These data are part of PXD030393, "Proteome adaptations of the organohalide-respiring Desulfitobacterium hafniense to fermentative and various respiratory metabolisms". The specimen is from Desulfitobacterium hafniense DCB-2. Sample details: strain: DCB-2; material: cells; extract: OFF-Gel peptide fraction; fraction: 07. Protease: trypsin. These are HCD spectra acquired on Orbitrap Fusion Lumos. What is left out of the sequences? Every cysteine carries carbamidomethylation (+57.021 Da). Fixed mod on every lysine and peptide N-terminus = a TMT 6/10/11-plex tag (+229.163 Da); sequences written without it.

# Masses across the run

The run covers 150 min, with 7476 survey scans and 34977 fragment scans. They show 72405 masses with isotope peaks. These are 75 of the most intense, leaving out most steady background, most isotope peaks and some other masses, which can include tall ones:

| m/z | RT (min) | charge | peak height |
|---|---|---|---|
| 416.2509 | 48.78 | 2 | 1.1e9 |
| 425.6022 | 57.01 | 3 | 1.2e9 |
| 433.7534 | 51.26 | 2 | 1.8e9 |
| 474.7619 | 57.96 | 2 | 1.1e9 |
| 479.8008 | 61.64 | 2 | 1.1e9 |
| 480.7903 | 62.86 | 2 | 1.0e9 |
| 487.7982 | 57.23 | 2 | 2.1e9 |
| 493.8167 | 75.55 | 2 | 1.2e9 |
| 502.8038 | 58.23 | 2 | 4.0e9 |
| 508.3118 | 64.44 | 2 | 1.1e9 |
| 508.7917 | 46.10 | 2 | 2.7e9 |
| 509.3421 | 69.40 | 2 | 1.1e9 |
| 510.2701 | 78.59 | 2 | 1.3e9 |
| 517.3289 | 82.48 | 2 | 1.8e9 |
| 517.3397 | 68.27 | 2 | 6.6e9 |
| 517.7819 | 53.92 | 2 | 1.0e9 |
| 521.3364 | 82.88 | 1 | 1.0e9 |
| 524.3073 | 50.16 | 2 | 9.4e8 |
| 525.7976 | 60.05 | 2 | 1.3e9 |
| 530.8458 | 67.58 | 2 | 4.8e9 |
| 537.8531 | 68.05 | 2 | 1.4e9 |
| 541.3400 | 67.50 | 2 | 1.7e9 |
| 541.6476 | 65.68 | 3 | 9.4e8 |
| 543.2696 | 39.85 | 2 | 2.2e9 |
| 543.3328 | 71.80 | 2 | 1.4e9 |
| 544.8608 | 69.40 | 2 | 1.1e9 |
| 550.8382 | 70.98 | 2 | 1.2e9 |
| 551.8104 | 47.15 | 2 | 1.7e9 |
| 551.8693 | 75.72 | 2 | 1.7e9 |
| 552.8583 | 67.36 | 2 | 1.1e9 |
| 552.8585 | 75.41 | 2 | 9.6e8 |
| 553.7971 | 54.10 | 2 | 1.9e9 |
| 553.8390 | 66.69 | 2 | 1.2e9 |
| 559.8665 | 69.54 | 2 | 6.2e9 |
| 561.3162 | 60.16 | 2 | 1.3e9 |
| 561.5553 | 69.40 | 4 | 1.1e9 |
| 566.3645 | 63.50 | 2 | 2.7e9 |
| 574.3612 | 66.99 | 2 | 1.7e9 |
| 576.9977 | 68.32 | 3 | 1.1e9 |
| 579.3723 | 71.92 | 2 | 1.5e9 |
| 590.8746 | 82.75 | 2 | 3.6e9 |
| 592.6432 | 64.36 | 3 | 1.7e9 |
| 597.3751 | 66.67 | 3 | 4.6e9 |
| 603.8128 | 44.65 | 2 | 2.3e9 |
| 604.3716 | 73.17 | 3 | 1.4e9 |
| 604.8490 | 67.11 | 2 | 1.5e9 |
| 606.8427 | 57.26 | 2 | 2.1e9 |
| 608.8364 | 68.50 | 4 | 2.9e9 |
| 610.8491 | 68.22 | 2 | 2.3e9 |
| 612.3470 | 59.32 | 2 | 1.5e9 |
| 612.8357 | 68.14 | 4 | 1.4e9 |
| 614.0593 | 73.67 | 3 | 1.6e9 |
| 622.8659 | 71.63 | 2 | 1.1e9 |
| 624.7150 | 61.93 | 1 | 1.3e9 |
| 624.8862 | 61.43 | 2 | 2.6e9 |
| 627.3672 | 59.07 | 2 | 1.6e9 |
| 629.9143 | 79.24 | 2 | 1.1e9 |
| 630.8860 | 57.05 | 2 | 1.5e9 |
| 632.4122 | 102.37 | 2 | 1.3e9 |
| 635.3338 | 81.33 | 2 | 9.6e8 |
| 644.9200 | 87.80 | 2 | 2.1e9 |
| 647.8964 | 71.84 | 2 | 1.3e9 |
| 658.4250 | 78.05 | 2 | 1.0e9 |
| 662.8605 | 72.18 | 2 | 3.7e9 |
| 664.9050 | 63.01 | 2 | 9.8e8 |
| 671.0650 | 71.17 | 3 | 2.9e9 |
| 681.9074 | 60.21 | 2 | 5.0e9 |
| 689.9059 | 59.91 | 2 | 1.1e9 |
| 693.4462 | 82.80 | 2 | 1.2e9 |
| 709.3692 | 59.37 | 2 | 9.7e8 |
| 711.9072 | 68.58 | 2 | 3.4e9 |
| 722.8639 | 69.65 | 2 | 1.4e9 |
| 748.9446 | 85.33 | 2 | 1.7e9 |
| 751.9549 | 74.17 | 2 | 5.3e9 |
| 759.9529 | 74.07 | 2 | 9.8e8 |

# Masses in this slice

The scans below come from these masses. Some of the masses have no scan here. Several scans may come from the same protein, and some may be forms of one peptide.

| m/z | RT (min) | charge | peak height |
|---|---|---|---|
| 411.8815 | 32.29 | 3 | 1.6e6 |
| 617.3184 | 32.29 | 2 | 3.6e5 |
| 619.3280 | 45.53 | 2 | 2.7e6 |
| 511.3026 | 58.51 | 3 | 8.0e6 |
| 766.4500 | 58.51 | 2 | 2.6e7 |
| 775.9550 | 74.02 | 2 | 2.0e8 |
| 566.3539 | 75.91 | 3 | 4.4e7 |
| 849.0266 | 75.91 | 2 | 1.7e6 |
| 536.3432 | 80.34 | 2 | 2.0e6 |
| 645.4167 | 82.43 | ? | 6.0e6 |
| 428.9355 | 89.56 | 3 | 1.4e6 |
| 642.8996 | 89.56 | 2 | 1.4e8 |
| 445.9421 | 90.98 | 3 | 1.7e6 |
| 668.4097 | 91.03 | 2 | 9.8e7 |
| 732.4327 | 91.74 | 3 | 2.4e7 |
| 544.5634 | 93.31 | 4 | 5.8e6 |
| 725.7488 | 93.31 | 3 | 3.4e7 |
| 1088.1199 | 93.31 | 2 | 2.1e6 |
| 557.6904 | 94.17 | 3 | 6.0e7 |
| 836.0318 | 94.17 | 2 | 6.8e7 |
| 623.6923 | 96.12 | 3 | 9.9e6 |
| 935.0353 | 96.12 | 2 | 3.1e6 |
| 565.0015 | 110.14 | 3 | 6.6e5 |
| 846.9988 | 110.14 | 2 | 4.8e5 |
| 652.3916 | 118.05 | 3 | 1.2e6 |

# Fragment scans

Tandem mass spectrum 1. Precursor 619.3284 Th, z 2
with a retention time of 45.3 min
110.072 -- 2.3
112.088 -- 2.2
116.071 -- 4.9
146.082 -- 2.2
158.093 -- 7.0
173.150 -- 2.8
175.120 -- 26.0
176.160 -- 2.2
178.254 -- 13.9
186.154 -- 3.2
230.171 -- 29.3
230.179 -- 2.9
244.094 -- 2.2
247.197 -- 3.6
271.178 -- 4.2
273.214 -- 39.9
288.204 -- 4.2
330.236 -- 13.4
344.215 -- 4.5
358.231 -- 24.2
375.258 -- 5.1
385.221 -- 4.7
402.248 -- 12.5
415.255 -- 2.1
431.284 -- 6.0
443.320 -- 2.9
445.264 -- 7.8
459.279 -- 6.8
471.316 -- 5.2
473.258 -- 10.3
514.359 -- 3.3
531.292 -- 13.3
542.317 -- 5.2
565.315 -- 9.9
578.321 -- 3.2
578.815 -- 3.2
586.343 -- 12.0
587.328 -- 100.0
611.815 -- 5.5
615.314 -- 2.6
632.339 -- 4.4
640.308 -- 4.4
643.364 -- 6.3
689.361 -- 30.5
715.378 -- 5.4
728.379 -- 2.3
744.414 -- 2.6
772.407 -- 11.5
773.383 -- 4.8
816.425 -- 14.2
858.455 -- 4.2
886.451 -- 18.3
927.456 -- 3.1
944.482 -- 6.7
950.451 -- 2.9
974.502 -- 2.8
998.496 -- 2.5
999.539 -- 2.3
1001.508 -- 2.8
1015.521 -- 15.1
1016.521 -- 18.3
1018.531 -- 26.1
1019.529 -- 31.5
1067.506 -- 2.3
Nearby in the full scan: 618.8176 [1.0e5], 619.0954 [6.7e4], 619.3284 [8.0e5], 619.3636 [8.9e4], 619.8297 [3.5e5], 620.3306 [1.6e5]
Matches:
1. QTM[Oxidation]TENIR - confident
Assigned peaks: 587.328 = precursor-CH4SO^2, 230.171 = whole tag, 175.120 = y1, 358.231 = b1, 886.451 = b6-CH4SO, 816.425 = y7-CH4SO, 330.236 = a1, 531.292 = y4, 402.248 = y3, 772.407 = b5-CH4SO, 158.093 = y1-NH3, 459.279 = b2, 643.364 = b4-CH4SO, 431.284 = a2, 715.378 = y6-CH4SO, 542.317 = b3-CH4SO, 385.221 = y3-NH3, 632.339 = y5, 271.178 = y2-NH3, 288.204 = y2, 578.321 = a3, 950.451 = b6, 615.314 = y5-NH3, 999.539 = b7-CH4SO, 112.088 = immonium R-NH3

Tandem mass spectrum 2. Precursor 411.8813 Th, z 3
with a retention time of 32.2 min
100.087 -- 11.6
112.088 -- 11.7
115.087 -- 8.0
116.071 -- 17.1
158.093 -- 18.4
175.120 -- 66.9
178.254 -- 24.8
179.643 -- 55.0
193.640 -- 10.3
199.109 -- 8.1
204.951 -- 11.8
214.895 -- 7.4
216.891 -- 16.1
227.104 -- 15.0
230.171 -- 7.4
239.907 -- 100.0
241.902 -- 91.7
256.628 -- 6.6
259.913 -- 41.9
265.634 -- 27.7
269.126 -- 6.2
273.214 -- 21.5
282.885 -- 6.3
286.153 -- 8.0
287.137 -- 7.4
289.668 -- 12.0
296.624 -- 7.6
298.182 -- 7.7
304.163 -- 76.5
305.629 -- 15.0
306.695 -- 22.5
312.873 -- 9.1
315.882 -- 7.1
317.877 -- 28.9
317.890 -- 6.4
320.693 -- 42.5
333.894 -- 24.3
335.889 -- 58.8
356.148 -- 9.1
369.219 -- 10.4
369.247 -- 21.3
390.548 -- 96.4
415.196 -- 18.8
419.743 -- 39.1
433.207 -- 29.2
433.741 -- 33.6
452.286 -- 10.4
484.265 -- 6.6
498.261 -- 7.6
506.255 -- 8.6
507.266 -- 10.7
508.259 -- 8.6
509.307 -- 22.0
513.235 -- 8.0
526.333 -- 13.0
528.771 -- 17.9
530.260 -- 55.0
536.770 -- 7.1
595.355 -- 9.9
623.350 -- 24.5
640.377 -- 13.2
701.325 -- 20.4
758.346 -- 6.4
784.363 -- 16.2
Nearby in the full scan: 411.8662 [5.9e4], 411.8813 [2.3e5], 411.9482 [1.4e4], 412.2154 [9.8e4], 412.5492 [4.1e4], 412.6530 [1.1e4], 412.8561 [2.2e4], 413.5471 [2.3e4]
Matches:
1. RM[Oxidation]GNPEER - confident
Assigned peaks: 390.548 = precursor-CH4SO^3, 304.163 = y2, 175.120 = y1, 530.260 = y4, 433.207 = y3, 265.634 = y4^2, 701.325 = y6, 415.196 = y3-H2O, 158.093 = y1-NH3, 784.363 = y7-CH4SO, 640.377 = b4-CH4SO, 526.333 = b3-CH4SO, 112.088 = immonium R-NH3, 193.640 = b1^2, 356.148 = int. PEE, 286.153 = y2-H2O, 513.235 = y4-NH3, 230.171 = whole tag, 287.137 = y2-NH3, 256.628 = y4-H2O^2, 269.126 = int. GNP

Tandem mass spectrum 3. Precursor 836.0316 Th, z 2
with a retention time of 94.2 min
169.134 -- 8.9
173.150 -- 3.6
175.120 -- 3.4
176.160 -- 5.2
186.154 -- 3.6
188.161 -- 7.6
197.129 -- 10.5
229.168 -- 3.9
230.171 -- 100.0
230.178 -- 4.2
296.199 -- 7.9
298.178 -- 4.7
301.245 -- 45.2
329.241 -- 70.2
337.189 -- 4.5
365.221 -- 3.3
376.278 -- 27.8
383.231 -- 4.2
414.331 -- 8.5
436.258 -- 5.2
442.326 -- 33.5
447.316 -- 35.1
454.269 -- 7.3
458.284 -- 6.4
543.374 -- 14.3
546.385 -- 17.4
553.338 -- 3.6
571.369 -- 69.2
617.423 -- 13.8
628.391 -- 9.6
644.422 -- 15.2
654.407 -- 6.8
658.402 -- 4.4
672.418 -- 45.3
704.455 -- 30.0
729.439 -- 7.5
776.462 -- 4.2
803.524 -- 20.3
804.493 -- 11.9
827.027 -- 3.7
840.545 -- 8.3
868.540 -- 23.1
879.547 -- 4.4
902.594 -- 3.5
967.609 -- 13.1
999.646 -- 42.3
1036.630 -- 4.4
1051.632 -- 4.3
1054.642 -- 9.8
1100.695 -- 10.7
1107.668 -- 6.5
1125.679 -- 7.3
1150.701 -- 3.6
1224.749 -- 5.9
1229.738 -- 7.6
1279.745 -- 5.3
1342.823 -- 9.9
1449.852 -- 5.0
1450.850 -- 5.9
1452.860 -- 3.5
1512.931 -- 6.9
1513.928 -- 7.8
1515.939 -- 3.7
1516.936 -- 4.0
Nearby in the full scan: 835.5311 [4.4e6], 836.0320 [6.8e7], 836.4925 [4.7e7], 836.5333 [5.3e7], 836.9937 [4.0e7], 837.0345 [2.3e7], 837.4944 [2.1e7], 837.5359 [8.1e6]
Matches:
1. VIETPVVSAVAK - confident
Assigned peaks: 230.171 = whole tag, 329.241 = b1, 571.369 = b3, 672.418 = b4, 301.245 = a1, 999.646 = y8, 447.316 = y2, 442.326 = b2, 704.455 = y5, 376.278 = y1, 868.540 = b6, 803.524 = y6, 546.385 = y3, 644.422 = a4, 543.374 = a3, 617.423 = y4, 967.609 = b7, 1100.695 = y9, 197.129 = int. PV, 1342.823 = y11, 1054.642 = b8, 169.134 = int. PV-CO, 414.331 = a2, 840.545 = a6, 296.199 = int. PVV, 1229.738 = y10, 1125.679 = b9, 454.269 = int. PVVSA, 654.407 = b4-H2O, 1107.668 = b9-H2O, 1224.749 = b10, 298.178 = int. TPV, 1036.630 = b8-H2O, 383.231 = int. PVVS, 827.027 = precursor-H2O^2, 553.338 = int. PVVSAV, 902.594 = y7

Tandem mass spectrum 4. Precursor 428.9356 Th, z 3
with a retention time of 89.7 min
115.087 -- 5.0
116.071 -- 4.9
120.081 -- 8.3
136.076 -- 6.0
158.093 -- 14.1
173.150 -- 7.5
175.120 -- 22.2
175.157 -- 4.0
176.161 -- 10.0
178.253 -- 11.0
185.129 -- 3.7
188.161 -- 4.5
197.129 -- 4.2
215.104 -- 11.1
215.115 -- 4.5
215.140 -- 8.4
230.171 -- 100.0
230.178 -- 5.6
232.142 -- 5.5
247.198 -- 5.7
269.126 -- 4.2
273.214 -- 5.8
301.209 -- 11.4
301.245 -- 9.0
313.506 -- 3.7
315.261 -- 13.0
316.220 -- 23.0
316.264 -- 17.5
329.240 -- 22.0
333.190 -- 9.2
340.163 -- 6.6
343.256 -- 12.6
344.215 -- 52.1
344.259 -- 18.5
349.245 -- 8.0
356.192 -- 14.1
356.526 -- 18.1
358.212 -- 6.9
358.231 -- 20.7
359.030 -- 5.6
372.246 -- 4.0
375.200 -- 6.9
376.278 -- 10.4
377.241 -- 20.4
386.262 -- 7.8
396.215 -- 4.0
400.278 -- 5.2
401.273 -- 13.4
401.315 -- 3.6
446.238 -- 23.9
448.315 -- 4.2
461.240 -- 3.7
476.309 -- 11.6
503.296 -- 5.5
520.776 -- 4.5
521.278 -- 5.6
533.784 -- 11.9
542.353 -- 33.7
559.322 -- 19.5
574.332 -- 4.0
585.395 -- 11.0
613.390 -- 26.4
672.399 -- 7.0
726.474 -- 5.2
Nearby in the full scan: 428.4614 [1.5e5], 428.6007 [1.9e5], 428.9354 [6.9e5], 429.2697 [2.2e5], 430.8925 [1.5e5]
Matches:
1. VVNALIAAER - confident
Assigned peaks: 230.171 = whole tag, 542.353 = b3, 613.390 = b4, 446.238 = y4, 175.120 = y1, 329.240 = b1, 559.322 = y5, 158.093 = y1-NH3, 585.395 = a4, 301.245 = a1, 375.200 = y3, 726.474 = b5

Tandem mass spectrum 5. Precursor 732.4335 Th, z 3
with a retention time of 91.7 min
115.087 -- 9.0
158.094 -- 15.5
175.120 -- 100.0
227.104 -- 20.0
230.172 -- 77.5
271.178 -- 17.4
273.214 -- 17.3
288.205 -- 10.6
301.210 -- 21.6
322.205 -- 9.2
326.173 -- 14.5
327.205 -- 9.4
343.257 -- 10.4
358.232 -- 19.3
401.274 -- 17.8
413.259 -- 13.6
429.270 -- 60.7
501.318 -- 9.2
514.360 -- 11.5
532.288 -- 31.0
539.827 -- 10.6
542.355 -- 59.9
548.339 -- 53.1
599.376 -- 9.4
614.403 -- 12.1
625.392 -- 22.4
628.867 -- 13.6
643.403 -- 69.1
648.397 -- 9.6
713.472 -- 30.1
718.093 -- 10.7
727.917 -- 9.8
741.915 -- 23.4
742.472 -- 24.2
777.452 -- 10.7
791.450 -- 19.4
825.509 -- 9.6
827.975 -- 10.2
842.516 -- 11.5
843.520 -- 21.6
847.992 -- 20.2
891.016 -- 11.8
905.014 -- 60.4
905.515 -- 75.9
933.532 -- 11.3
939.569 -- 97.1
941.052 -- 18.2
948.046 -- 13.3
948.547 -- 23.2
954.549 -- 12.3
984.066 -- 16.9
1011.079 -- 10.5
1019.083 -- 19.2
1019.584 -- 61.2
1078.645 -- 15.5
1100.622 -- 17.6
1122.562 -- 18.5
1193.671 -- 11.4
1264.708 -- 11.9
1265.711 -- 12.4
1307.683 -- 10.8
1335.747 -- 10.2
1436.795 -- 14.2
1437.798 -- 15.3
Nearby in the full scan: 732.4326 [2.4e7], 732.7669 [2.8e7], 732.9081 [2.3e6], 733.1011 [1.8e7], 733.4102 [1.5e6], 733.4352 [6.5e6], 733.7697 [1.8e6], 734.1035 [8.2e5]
Matches:
1. AGAITVTAADRPEVLNVIR - confident
Assigned peaks: 175.120 = y1, 939.569 = y8, 230.172 = whole tag, 905.515 = b16^2 iso1, 643.403 = b5, 429.270 = b3, 905.014 = b16^2, 542.355 = b4, 548.339 = y9^2, 713.472 = y6, 742.472 = b6, 741.915 = b13^2, 948.547 = y18^2 iso1, 625.392 = b5-H2O, 301.210 = b1, 843.520 = b7, 847.992 = b15^2, 227.104 = int. PE, 791.450 = b14^2, 358.232 = b2, 401.274 = a3, 1100.622 = b10, 271.178 = y2-NH3, 273.214 = a1, 1078.645 = y9-NH3, 158.094 = y1-NH3, 1437.798 = y13-NH3 iso1, 326.173 = int. PEV, 1436.795 = y13-NH3, 628.867 = b11^2, 948.046 = y18^2, 1265.711 = y11-NH3 iso1, 954.549 = b17^2, 614.403 = y5, 1264.708 = y11-NH3, 514.360 = a4, 842.516 = y7, 1193.671 = y10-NH3, 539.827 = y9-NH3^2, 288.205 = y2, 825.509 = b7-H2O, 327.205 = int. VLN, 501.318 = y4

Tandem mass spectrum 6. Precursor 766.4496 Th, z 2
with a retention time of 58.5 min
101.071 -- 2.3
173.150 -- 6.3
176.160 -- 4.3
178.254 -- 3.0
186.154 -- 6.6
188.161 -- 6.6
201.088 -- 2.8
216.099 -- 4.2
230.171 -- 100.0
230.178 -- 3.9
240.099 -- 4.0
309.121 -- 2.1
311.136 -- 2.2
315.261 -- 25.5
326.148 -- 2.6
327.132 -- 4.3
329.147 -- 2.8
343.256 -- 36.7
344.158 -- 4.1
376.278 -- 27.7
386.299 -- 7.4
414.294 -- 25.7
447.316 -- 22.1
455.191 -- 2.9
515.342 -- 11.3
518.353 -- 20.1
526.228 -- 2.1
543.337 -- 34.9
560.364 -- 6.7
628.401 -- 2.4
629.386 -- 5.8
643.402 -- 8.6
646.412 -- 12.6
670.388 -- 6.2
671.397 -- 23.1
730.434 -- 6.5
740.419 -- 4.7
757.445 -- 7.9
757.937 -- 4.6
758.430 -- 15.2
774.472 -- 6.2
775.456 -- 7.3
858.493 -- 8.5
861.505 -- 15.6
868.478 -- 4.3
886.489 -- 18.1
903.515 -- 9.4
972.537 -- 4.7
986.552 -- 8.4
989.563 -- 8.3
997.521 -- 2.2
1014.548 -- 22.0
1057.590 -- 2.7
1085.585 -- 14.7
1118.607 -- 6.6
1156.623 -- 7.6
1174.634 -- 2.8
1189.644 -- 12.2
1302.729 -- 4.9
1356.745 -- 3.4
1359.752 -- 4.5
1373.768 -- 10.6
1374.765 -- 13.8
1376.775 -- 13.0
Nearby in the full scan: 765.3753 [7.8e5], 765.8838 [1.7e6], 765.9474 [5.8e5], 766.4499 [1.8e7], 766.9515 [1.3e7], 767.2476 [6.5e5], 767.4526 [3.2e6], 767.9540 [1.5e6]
Matches:
1. LAEQSQQAAK - confident
Assigned peaks: 230.171 = whole tag, 343.256 = b1, 543.337 = b3, 376.278 = y1, 414.294 = b2, 315.261 = a1, 671.397 = b4, 447.316 = y2, 1014.548 = b7, 518.353 = y3, 886.489 = b6, 861.505 = y6, 758.430 = b5, 1085.585 = b8, 646.412 = y4, 1189.644 = y9, 515.342 = a3, 643.402 = a4, 858.493 = a6, 986.552 = a7, 989.563 = y7, 757.445 = precursor-H2O^2, 1156.623 = b9, 386.299 = a2, 1118.607 = y8, 730.434 = a5, 774.472 = y5, 629.386 = y4-NH3, 972.537 = y7-NH3, 740.419 = b5-H2O, 757.937 = precursor-NH3^2, 868.478 = b6-H2O, 216.099 = int. QS, 344.158 = int. QSQ, 329.147 = int. AEQ, 201.088 = int. AE, 1057.590 = a8, 326.148 = int. QSQ-H2O, 628.401 = y4-H2O, 101.071 = immonium Q, 311.136 = int. AEQ-H2O, 997.521 = b7-NH3

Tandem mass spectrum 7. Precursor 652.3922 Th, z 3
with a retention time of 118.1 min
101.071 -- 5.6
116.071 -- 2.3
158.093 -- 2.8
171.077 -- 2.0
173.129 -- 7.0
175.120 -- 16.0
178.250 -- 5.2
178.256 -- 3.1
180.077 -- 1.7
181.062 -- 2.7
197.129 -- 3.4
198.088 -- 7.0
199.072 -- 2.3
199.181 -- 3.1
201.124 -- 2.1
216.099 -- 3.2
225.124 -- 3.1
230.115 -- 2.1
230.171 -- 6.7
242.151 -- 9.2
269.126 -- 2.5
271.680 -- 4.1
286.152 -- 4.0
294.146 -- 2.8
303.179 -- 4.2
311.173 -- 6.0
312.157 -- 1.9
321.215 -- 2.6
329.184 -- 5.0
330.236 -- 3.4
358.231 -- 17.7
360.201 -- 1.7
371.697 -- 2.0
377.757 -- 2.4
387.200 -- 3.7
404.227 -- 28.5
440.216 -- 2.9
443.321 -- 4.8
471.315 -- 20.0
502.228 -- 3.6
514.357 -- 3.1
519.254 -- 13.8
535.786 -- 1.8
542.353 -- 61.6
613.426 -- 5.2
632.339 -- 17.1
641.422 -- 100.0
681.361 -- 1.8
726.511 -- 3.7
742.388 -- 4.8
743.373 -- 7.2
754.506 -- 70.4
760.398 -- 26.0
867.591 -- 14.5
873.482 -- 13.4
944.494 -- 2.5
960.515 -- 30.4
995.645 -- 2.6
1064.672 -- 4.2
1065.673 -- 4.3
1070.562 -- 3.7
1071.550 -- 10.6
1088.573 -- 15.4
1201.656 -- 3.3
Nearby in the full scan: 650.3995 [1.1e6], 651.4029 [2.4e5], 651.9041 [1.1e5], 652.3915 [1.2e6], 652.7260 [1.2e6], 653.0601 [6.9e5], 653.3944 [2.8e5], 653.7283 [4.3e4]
Matches:
1. QIAVLIQSIQLDTQR - confident
Assigned peaks: 641.422 = b4, 754.506 = b5, 542.353 = b3, 960.515 = y8, 404.227 = y3, 760.398 = y6, 471.315 = b2, 358.231 = b1, 632.339 = y5, 175.120 = y1, 1088.573 = y9, 867.591 = b6, 519.254 = y4, 873.482 = y7, 1071.550 = y9-NH3, 242.151 = int. IQ, 743.373 = y6-NH3, 173.129 = int. SI-CO, 198.088 = int. QS-H2O, 230.171 = whole tag, 311.173 = int. IQS-H2O, 101.071 = immonium Q, 613.426 = a4, 329.184 = int. IQS, 443.321 = a2, 742.388 = y6-H2O, 1065.673 = b8-H2O iso1, 1064.672 = b8-H2O, 303.179 = y2, 286.152 = y2-NH3, 726.511 = a5, 387.200 = y3-NH3, 1070.562 = y9-H2O, 502.228 = y4-NH3, 330.236 = a1, 1201.656 = y10, 216.099 = int. QS, 514.357 = a3, 158.093 = y1-NH3, 995.645 = b7, 201.124 = int. SI, 230.115 = int. TQ, 371.697 = y6-H2O^2, 535.786 = y9-H2O^2

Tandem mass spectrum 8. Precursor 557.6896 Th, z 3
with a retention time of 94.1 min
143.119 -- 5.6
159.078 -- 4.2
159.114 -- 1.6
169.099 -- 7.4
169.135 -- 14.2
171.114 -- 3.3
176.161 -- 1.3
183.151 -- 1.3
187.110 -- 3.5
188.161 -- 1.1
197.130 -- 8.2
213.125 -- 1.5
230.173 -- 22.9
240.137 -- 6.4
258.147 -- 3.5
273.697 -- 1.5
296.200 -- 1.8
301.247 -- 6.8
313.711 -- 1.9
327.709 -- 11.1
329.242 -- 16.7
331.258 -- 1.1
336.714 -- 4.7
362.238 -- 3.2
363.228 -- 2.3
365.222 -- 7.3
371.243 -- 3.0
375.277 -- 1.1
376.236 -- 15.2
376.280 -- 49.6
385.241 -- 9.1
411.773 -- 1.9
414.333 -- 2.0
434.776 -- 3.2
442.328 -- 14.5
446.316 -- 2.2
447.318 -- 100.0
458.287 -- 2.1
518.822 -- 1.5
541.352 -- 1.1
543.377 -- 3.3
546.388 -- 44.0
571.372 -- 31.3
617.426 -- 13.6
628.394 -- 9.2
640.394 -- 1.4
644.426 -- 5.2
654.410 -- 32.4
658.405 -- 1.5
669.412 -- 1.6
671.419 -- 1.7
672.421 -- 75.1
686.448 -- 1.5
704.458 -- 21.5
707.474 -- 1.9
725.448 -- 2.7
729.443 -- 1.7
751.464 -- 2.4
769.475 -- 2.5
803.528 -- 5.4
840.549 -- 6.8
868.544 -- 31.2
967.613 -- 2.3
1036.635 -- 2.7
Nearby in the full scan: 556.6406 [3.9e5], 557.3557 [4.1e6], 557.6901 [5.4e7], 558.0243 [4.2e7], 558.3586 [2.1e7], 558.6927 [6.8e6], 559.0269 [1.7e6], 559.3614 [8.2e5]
Same neutral mass as scan 3, in a different charge state and at about the same time. Recurring here: that scan's b6, b7, y1, y2, y3, y4, y5 and y6.
Matches:
1. VIETPVVSAVAK - confident
Assigned peaks: 447.318 = y2, 672.421 = b4, 376.280 = y1, 546.388 = y3, 654.410 = b4-H2O, 571.372 = b3, 868.544 = b6, 230.173 = whole tag, 704.458 = y5, 329.242 = b1, 442.328 = b2, 169.135 = int. PV-CO, 617.426 = y4, 197.130 = int. PV, 169.099 = int. VS-H2O, 301.247 = a1, 840.549 = a6, 240.137 = int. VSA-H2O, 143.119 = int. AV-CO, 803.528 = y6, 644.426 = a4, 159.078 = int. SA, 187.110 = int. VS, 258.147 = int. VSA, 171.114 = int. AV, 543.377 = a3, 1036.635 = b8-H2O, 769.475 = b5, 751.464 = b5-H2O, 967.613 = b7, 414.333 = a2, 296.200 = int. PVV, 159.114 = int. VS-CO, 273.697 = y3^2, 686.448 = y5-H2O

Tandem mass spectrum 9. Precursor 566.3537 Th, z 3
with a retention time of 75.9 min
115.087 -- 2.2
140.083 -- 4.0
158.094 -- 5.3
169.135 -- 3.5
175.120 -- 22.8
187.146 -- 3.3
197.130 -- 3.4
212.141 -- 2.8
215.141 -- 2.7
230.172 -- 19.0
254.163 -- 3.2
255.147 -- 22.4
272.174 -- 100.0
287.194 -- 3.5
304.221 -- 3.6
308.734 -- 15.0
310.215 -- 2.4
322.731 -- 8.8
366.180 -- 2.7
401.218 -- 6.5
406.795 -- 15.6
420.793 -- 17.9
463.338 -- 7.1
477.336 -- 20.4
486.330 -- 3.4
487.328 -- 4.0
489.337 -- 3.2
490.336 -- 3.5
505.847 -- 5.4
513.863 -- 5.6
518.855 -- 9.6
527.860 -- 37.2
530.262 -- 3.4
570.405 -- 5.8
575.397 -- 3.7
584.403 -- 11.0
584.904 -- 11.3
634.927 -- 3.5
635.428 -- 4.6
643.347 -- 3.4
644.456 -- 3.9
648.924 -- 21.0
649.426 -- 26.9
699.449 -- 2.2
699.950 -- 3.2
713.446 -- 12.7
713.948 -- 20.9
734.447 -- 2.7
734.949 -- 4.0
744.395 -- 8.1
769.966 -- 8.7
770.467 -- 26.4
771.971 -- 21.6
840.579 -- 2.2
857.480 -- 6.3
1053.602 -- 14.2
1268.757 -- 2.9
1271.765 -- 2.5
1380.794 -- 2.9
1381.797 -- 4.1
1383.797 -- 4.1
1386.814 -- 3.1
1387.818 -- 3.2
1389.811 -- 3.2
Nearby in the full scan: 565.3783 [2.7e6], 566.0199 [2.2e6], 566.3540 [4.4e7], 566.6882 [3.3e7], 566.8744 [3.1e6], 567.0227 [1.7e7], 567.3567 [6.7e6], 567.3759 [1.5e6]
Matches:
1. GKPVLTIEEPR - confident
Assigned peaks: 272.174 = y2, 527.860 = b6^2, 649.426 = b8^2 iso1, 175.120 = y1, 255.147 = y2-NH3, 648.924 = b8^2, 713.948 = b9^2 iso1, 477.336 = b5^2, 230.172 = whole tag, 420.793 = b4^2, 1053.602 = y9, 713.446 = b9^2, 584.904 = b7^2 iso1, 584.403 = b7^2, 518.855 = b6-H2O^2, 322.731 = b2^2, 744.395 = y6, 401.218 = y3, 857.480 = y7, 158.094 = y1-NH3, 644.456 = b2, 575.397 = b7-H2O^2, 169.135 = int. PV-CO, 287.194 = b1, 197.130 = int. PV, 643.347 = y5, 530.262 = y4, 187.146 = int. LT-CO, 254.163 = y2-H2O, 215.141 = int. LT, 310.215 = int. PVL, 840.579 = b4

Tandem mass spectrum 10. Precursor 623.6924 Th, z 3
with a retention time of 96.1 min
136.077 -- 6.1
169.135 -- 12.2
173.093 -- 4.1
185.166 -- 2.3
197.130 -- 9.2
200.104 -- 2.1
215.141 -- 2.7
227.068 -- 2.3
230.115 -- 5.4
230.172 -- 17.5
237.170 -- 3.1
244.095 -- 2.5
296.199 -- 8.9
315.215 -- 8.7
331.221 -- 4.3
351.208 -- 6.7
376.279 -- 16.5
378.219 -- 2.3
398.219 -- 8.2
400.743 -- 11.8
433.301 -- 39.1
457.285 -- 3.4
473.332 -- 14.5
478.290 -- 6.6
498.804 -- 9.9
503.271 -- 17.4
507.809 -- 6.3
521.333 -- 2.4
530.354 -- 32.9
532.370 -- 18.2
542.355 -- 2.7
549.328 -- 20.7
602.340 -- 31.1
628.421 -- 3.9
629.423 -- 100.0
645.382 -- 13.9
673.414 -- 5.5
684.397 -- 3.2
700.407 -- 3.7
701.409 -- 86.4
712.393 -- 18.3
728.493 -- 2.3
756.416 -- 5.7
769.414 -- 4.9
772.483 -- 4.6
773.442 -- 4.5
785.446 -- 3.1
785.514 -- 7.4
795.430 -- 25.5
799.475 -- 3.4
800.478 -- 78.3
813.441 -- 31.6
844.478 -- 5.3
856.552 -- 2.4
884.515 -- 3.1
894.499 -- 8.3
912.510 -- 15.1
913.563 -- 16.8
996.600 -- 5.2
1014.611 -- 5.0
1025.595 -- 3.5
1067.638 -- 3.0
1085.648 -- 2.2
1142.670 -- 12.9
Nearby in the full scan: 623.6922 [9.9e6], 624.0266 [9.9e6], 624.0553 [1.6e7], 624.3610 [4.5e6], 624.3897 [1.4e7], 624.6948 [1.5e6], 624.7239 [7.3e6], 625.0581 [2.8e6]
Matches:
1. TFAYTVLAQDGPK - confident
Assigned peaks: 530.354 = y3, 813.441 = b5, 795.430 = b5-H2O, 549.328 = b3, 712.393 = b4, 230.172 = whole tag, 376.279 = y1, 912.510 = b6, 473.332 = y2, 645.382 = y4, 894.499 = b6-H2O, 478.290 = b2, 136.077 = immonium Y, 756.416 = y5-NH3, 844.478 = y6, 773.442 = y5, 331.221 = b1, 1025.595 = b7, 684.397 = a4, 785.446 = a5, 237.170 = y2^2, 884.515 = a6, 521.333 = a3, 378.219 = y5-H2O^2

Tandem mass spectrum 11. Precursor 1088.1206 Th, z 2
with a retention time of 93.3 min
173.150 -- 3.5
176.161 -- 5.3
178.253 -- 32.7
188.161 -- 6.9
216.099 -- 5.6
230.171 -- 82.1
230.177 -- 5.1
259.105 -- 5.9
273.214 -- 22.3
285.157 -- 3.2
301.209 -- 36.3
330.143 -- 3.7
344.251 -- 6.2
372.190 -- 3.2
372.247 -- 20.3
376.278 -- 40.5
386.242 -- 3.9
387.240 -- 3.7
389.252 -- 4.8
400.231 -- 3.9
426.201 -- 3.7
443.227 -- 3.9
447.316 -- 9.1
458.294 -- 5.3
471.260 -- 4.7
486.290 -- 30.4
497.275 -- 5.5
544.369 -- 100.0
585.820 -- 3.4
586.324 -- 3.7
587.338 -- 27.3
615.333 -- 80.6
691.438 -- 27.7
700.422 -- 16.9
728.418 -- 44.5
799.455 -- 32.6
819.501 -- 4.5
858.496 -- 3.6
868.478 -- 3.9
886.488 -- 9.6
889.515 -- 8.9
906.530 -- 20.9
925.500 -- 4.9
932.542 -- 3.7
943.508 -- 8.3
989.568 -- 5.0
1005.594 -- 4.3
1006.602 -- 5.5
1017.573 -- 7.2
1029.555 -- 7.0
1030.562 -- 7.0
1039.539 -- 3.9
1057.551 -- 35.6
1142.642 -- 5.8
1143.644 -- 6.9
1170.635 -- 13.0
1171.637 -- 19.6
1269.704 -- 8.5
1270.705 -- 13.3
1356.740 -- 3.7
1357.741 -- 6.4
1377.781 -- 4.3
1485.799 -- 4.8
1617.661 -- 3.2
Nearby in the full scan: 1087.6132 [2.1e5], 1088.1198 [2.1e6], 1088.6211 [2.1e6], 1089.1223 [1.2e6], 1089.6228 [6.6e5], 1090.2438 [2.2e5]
Matches:
1. AANEIASGNLVSQFPAK - confident
Assigned peaks: 544.369 = y3, 230.171 = whole tag, 615.333 = b4, 728.418 = b5, 376.278 = y1, 301.209 = b1, 1057.551 = b9, 799.455 = b6, 486.290 = b3, 691.438 = y4, 587.338 = a4, 273.214 = a1, 906.530 = y6, 372.247 = b2, 700.422 = a5, 1170.635 = b10, 886.488 = b7, 447.316 = y2, 1269.704 = b11, 943.508 = b8, 1030.562 = a9 iso1, 1029.555 = a9, 1143.644 = a10 iso1, 344.251 = a2, 259.105 = int. SGN, 1142.642 = a10, 216.099 = int. SQ, 458.294 = a3, 925.500 = b8-H2O, 819.501 = y5, 1005.594 = y7, 868.478 = b7-H2O, 1039.539 = b9-H2O, 1356.740 = b12, 330.143 = int. ASGN, 858.496 = a7, 285.157 = int. GNL, 372.190 = int. SGNL

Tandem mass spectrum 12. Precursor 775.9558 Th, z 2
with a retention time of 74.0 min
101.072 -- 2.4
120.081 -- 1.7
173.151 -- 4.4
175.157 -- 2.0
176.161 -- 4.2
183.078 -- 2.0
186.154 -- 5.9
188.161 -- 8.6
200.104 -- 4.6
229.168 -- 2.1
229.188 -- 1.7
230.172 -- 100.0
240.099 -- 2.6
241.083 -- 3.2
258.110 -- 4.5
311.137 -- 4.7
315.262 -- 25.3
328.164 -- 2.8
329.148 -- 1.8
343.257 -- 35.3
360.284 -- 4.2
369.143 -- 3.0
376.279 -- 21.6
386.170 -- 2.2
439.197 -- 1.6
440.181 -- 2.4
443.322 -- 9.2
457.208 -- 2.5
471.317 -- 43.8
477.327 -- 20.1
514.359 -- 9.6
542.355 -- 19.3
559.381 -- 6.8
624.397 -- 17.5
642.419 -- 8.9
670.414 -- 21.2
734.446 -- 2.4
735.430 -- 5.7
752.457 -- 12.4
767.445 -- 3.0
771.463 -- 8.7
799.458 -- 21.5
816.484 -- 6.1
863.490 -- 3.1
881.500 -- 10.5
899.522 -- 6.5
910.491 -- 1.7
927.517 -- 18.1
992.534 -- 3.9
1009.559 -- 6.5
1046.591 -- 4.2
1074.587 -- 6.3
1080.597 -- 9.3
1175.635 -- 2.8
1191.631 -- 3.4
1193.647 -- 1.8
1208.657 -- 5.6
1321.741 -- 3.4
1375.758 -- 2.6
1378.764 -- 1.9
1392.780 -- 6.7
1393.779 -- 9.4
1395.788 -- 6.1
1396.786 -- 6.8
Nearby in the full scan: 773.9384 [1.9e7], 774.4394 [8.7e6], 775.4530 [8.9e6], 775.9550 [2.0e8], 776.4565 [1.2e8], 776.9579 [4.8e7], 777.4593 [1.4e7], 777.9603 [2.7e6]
Matches:
1. LQAQEQFTK - confident
Assigned peaks: 230.172 = whole tag, 471.317 = b2, 343.257 = b1, 315.262 = a1, 376.279 = y1, 799.458 = b5, 670.414 = b4, 477.327 = y2, 542.355 = b3, 927.517 = b6, 624.397 = y3, 752.457 = y4, 881.500 = y5, 514.359 = a3, 1080.597 = y7, 443.322 = a2, 642.419 = a4, 771.463 = a5, 1009.559 = y6, 899.522 = a6, 1074.587 = b7, 735.430 = y4-NH3, 1208.657 = y8, 311.137 = int. AQE-H2O, 200.104 = int. QA, 258.110 = int. QE, 1046.591 = a7, 992.534 = y6-NH3, 1191.631 = y8-NH3, 863.490 = y5-H2O, 767.445 = precursor-NH3^2, 1175.635 = b8, 328.164 = int. QAQ, 240.099 = int. QE-H2O, 457.208 = int. QAQE, 101.072 = immonium Q, 734.446 = y4-H2O, 386.170 = int. QEQ, 329.148 = int. AQE, 120.081 = immonium F, 910.491 = b6-NH3

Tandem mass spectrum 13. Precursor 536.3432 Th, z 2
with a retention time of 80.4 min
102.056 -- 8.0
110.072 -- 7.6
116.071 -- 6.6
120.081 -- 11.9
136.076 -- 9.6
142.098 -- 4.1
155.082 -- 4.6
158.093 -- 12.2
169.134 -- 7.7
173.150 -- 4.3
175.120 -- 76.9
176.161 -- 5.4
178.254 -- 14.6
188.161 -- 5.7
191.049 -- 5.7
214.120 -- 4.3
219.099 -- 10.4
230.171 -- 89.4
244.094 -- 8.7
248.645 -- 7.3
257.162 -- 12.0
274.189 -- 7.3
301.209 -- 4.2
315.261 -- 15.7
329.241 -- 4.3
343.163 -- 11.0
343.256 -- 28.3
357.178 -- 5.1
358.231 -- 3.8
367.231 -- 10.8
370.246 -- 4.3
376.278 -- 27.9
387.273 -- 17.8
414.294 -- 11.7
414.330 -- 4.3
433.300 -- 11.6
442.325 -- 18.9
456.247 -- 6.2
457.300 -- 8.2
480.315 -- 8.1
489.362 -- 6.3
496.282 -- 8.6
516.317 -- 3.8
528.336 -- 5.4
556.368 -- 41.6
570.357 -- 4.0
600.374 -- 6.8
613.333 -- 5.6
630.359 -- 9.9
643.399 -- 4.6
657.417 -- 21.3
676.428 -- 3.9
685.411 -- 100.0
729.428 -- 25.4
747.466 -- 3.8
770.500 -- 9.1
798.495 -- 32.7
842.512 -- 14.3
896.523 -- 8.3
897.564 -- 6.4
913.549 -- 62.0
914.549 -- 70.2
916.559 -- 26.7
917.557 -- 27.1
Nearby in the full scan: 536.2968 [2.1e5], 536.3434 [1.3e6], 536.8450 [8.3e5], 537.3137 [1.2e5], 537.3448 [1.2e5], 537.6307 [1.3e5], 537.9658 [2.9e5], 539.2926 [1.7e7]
Matches: none found

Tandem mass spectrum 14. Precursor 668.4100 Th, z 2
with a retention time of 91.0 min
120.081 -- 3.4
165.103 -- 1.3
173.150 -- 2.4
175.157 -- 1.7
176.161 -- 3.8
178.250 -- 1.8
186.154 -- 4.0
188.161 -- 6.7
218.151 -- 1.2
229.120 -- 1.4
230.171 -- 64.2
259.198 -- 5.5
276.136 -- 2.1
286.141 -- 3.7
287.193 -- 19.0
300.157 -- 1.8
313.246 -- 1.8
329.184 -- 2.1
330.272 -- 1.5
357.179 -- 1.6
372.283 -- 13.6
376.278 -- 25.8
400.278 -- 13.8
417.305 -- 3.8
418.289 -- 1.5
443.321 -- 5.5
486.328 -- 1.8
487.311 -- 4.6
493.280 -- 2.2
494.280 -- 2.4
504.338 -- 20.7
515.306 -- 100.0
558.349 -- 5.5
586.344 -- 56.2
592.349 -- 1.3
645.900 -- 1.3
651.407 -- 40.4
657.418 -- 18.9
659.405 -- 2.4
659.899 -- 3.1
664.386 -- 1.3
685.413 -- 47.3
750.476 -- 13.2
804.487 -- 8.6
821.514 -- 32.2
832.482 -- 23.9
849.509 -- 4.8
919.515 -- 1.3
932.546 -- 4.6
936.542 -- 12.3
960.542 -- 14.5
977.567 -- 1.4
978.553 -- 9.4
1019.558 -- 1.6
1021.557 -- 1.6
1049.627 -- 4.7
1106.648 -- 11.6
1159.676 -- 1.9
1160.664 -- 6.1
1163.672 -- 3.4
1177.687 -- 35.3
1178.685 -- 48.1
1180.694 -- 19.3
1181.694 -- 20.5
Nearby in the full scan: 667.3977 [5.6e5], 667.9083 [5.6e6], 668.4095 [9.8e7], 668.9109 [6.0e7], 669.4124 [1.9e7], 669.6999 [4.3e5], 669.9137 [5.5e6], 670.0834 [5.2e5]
Matches:
1. GLDAVFQK - confident
Assigned peaks: 515.306 = b3, 230.171 = whole tag, 586.344 = b4, 685.413 = b5, 651.407 = y3, 821.514 = y5, 376.278 = y1, 832.482 = b6, 504.338 = y2, 287.193 = b1, 657.418 = a5, 960.542 = b7, 400.278 = b2, 372.283 = a2, 750.476 = y4, 936.542 = y6, 804.487 = y5-NH3, 558.349 = a4, 259.198 = a1, 1049.627 = y7, 487.311 = a3, 932.546 = a7, 286.141 = int. DAV, 120.081 = immonium F, 659.899 = precursor-NH3^2, 659.405 = precursor-H2O^2, 276.136 = int. FQ, 300.157 = int. LDA, 486.328 = y2-H2O, 229.120 = int. LD, 919.515 = y6-NH3

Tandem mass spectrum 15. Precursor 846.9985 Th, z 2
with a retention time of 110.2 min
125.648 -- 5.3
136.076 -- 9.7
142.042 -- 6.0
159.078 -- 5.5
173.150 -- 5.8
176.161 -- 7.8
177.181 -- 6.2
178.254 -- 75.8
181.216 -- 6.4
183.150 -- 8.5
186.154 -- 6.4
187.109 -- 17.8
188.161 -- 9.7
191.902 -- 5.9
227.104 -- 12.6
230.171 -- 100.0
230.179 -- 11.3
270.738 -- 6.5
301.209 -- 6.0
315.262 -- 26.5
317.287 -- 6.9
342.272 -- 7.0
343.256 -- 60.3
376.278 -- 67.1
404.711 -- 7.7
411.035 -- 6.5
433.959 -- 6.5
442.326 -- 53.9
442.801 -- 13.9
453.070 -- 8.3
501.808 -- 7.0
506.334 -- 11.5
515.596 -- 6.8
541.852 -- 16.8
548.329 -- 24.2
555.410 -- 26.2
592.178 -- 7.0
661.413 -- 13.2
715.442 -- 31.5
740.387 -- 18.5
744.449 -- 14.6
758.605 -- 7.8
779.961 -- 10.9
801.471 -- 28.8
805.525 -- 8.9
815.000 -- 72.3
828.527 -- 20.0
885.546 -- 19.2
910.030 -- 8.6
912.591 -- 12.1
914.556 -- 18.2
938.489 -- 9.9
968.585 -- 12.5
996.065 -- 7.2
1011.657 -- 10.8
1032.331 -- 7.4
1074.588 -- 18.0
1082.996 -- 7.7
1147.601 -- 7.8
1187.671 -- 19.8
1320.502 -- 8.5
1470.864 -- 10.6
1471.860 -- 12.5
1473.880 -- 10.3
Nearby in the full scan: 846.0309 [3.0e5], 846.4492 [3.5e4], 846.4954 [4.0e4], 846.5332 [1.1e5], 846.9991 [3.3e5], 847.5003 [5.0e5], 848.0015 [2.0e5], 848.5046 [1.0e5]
Matches:
1. LVLCLGM[Oxidation]LGDK - confident
Assigned peaks: 230.171 = whole tag, 815.000 = precursor-CH4SO^2, 376.278 = y1, 343.256 = b1, 442.326 = b2, 715.442 = b4, 801.471 = y6-CH4SO, 315.262 = a1, 555.410 = b3, 548.329 = y3, 828.527 = b5, 1187.671 = y9-CH4SO, 885.546 = b6, 914.556 = y7-CH4SO, 1074.588 = y8-CH4SO, 744.449 = y5-CH4SO, 661.413 = y4, 968.585 = b7-CH4SO

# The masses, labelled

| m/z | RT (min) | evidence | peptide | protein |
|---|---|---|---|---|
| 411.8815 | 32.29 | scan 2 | RM[Oxidation]GNPEER | tetrahydrofolate synthase (B8FVG3) |
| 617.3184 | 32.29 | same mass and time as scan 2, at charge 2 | RM[Oxidation]GNPEER | tetrahydrofolate synthase (B8FVG3) |
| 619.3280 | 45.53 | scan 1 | QTM[Oxidation]TENIR | Methyl-accepting chemotaxis sensory transducer (B8FRN0) |
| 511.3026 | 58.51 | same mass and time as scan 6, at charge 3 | LAEQSQQAAK | Methyl-accepting chemotaxis sensory transducer (B8FRN0) |
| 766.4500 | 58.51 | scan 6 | LAEQSQQAAK | Methyl-accepting chemotaxis sensory transducer (B8FRN0) |
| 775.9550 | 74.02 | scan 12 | LQAQEQFTK | DSY1594 |
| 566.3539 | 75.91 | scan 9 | GKPVLTIEEPR | tetrahydrofolate synthase (B8FVG3) |
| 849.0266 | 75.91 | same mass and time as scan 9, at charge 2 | GKPVLTIEEPR | tetrahydrofolate synthase (B8FVG3) |
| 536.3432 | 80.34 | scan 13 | unknown | - |
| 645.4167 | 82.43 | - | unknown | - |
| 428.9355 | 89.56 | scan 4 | VVNALIAAER | floA |
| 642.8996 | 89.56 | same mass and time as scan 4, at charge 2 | VVNALIAAER | floA |
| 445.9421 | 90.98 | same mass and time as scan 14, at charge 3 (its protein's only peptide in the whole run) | GLDAVFQK | Protein-export membrane protein SecG (B8FXV8) (rests on one peptide) |
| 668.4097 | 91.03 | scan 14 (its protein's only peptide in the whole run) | GLDAVFQK | Protein-export membrane protein SecG (B8FXV8) (rests on one peptide) |
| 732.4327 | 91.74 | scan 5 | AGAITVTAADRPEVLNVIR | tetrahydrofolate synthase (B8FVG3) |
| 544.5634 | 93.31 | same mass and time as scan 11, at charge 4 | AANEIASGNLVSQFPAK | Methyl-accepting chemotaxis sensory transducer (B8FRN0) |
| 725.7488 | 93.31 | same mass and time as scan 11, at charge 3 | AANEIASGNLVSQFPAK | Methyl-accepting chemotaxis sensory transducer (B8FRN0) |
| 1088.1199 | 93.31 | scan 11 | AANEIASGNLVSQFPAK | Methyl-accepting chemotaxis sensory transducer (B8FRN0) |
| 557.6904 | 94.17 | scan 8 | VIETPVVSAVAK | floA |
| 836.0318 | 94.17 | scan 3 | VIETPVVSAVAK | floA |
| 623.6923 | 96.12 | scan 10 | TFAYTVLAQDGPK | Methyl-accepting chemotaxis sensory transducer (B8FRN0) |
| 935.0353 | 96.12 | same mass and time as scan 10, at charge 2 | TFAYTVLAQDGPK | Methyl-accepting chemotaxis sensory transducer (B8FRN0) |
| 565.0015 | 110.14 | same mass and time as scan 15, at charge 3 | LVLCLGM[Oxidation]LGDK | tetrahydrofolate synthase (B8FVG3) |
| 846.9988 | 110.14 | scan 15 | LVLCLGM[Oxidation]LGDK | tetrahydrofolate synthase (B8FVG3) |
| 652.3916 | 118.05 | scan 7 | QIAVLIQSIQLDTQR | Methyl-accepting chemotaxis sensory transducer (B8FRN0) |

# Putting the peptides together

- Scans 1, 6, 7, 10 and 11: 5 peptides of Methyl-accepting chemotaxis sensory transducer (Dhaf_3774, B8FRN0). These scans cover residues 143-155, 225-241, 257-264 and 434-458 of its 574 residues.
- Scans 2, 5, 9 and 15: 4 peptides of tetrahydrofolate synthase (Dhaf_4360, B8FVG3). These scans cover residues 56-63, 215-233, 360-370 and 410-420 of its 459 residues.
- Scans 3, 4 and 8: 2 peptides of Flotillin-like protein FloA (floA, B8FYJ9). These scans cover residues 93-102 and 134-145 of its 333 residues.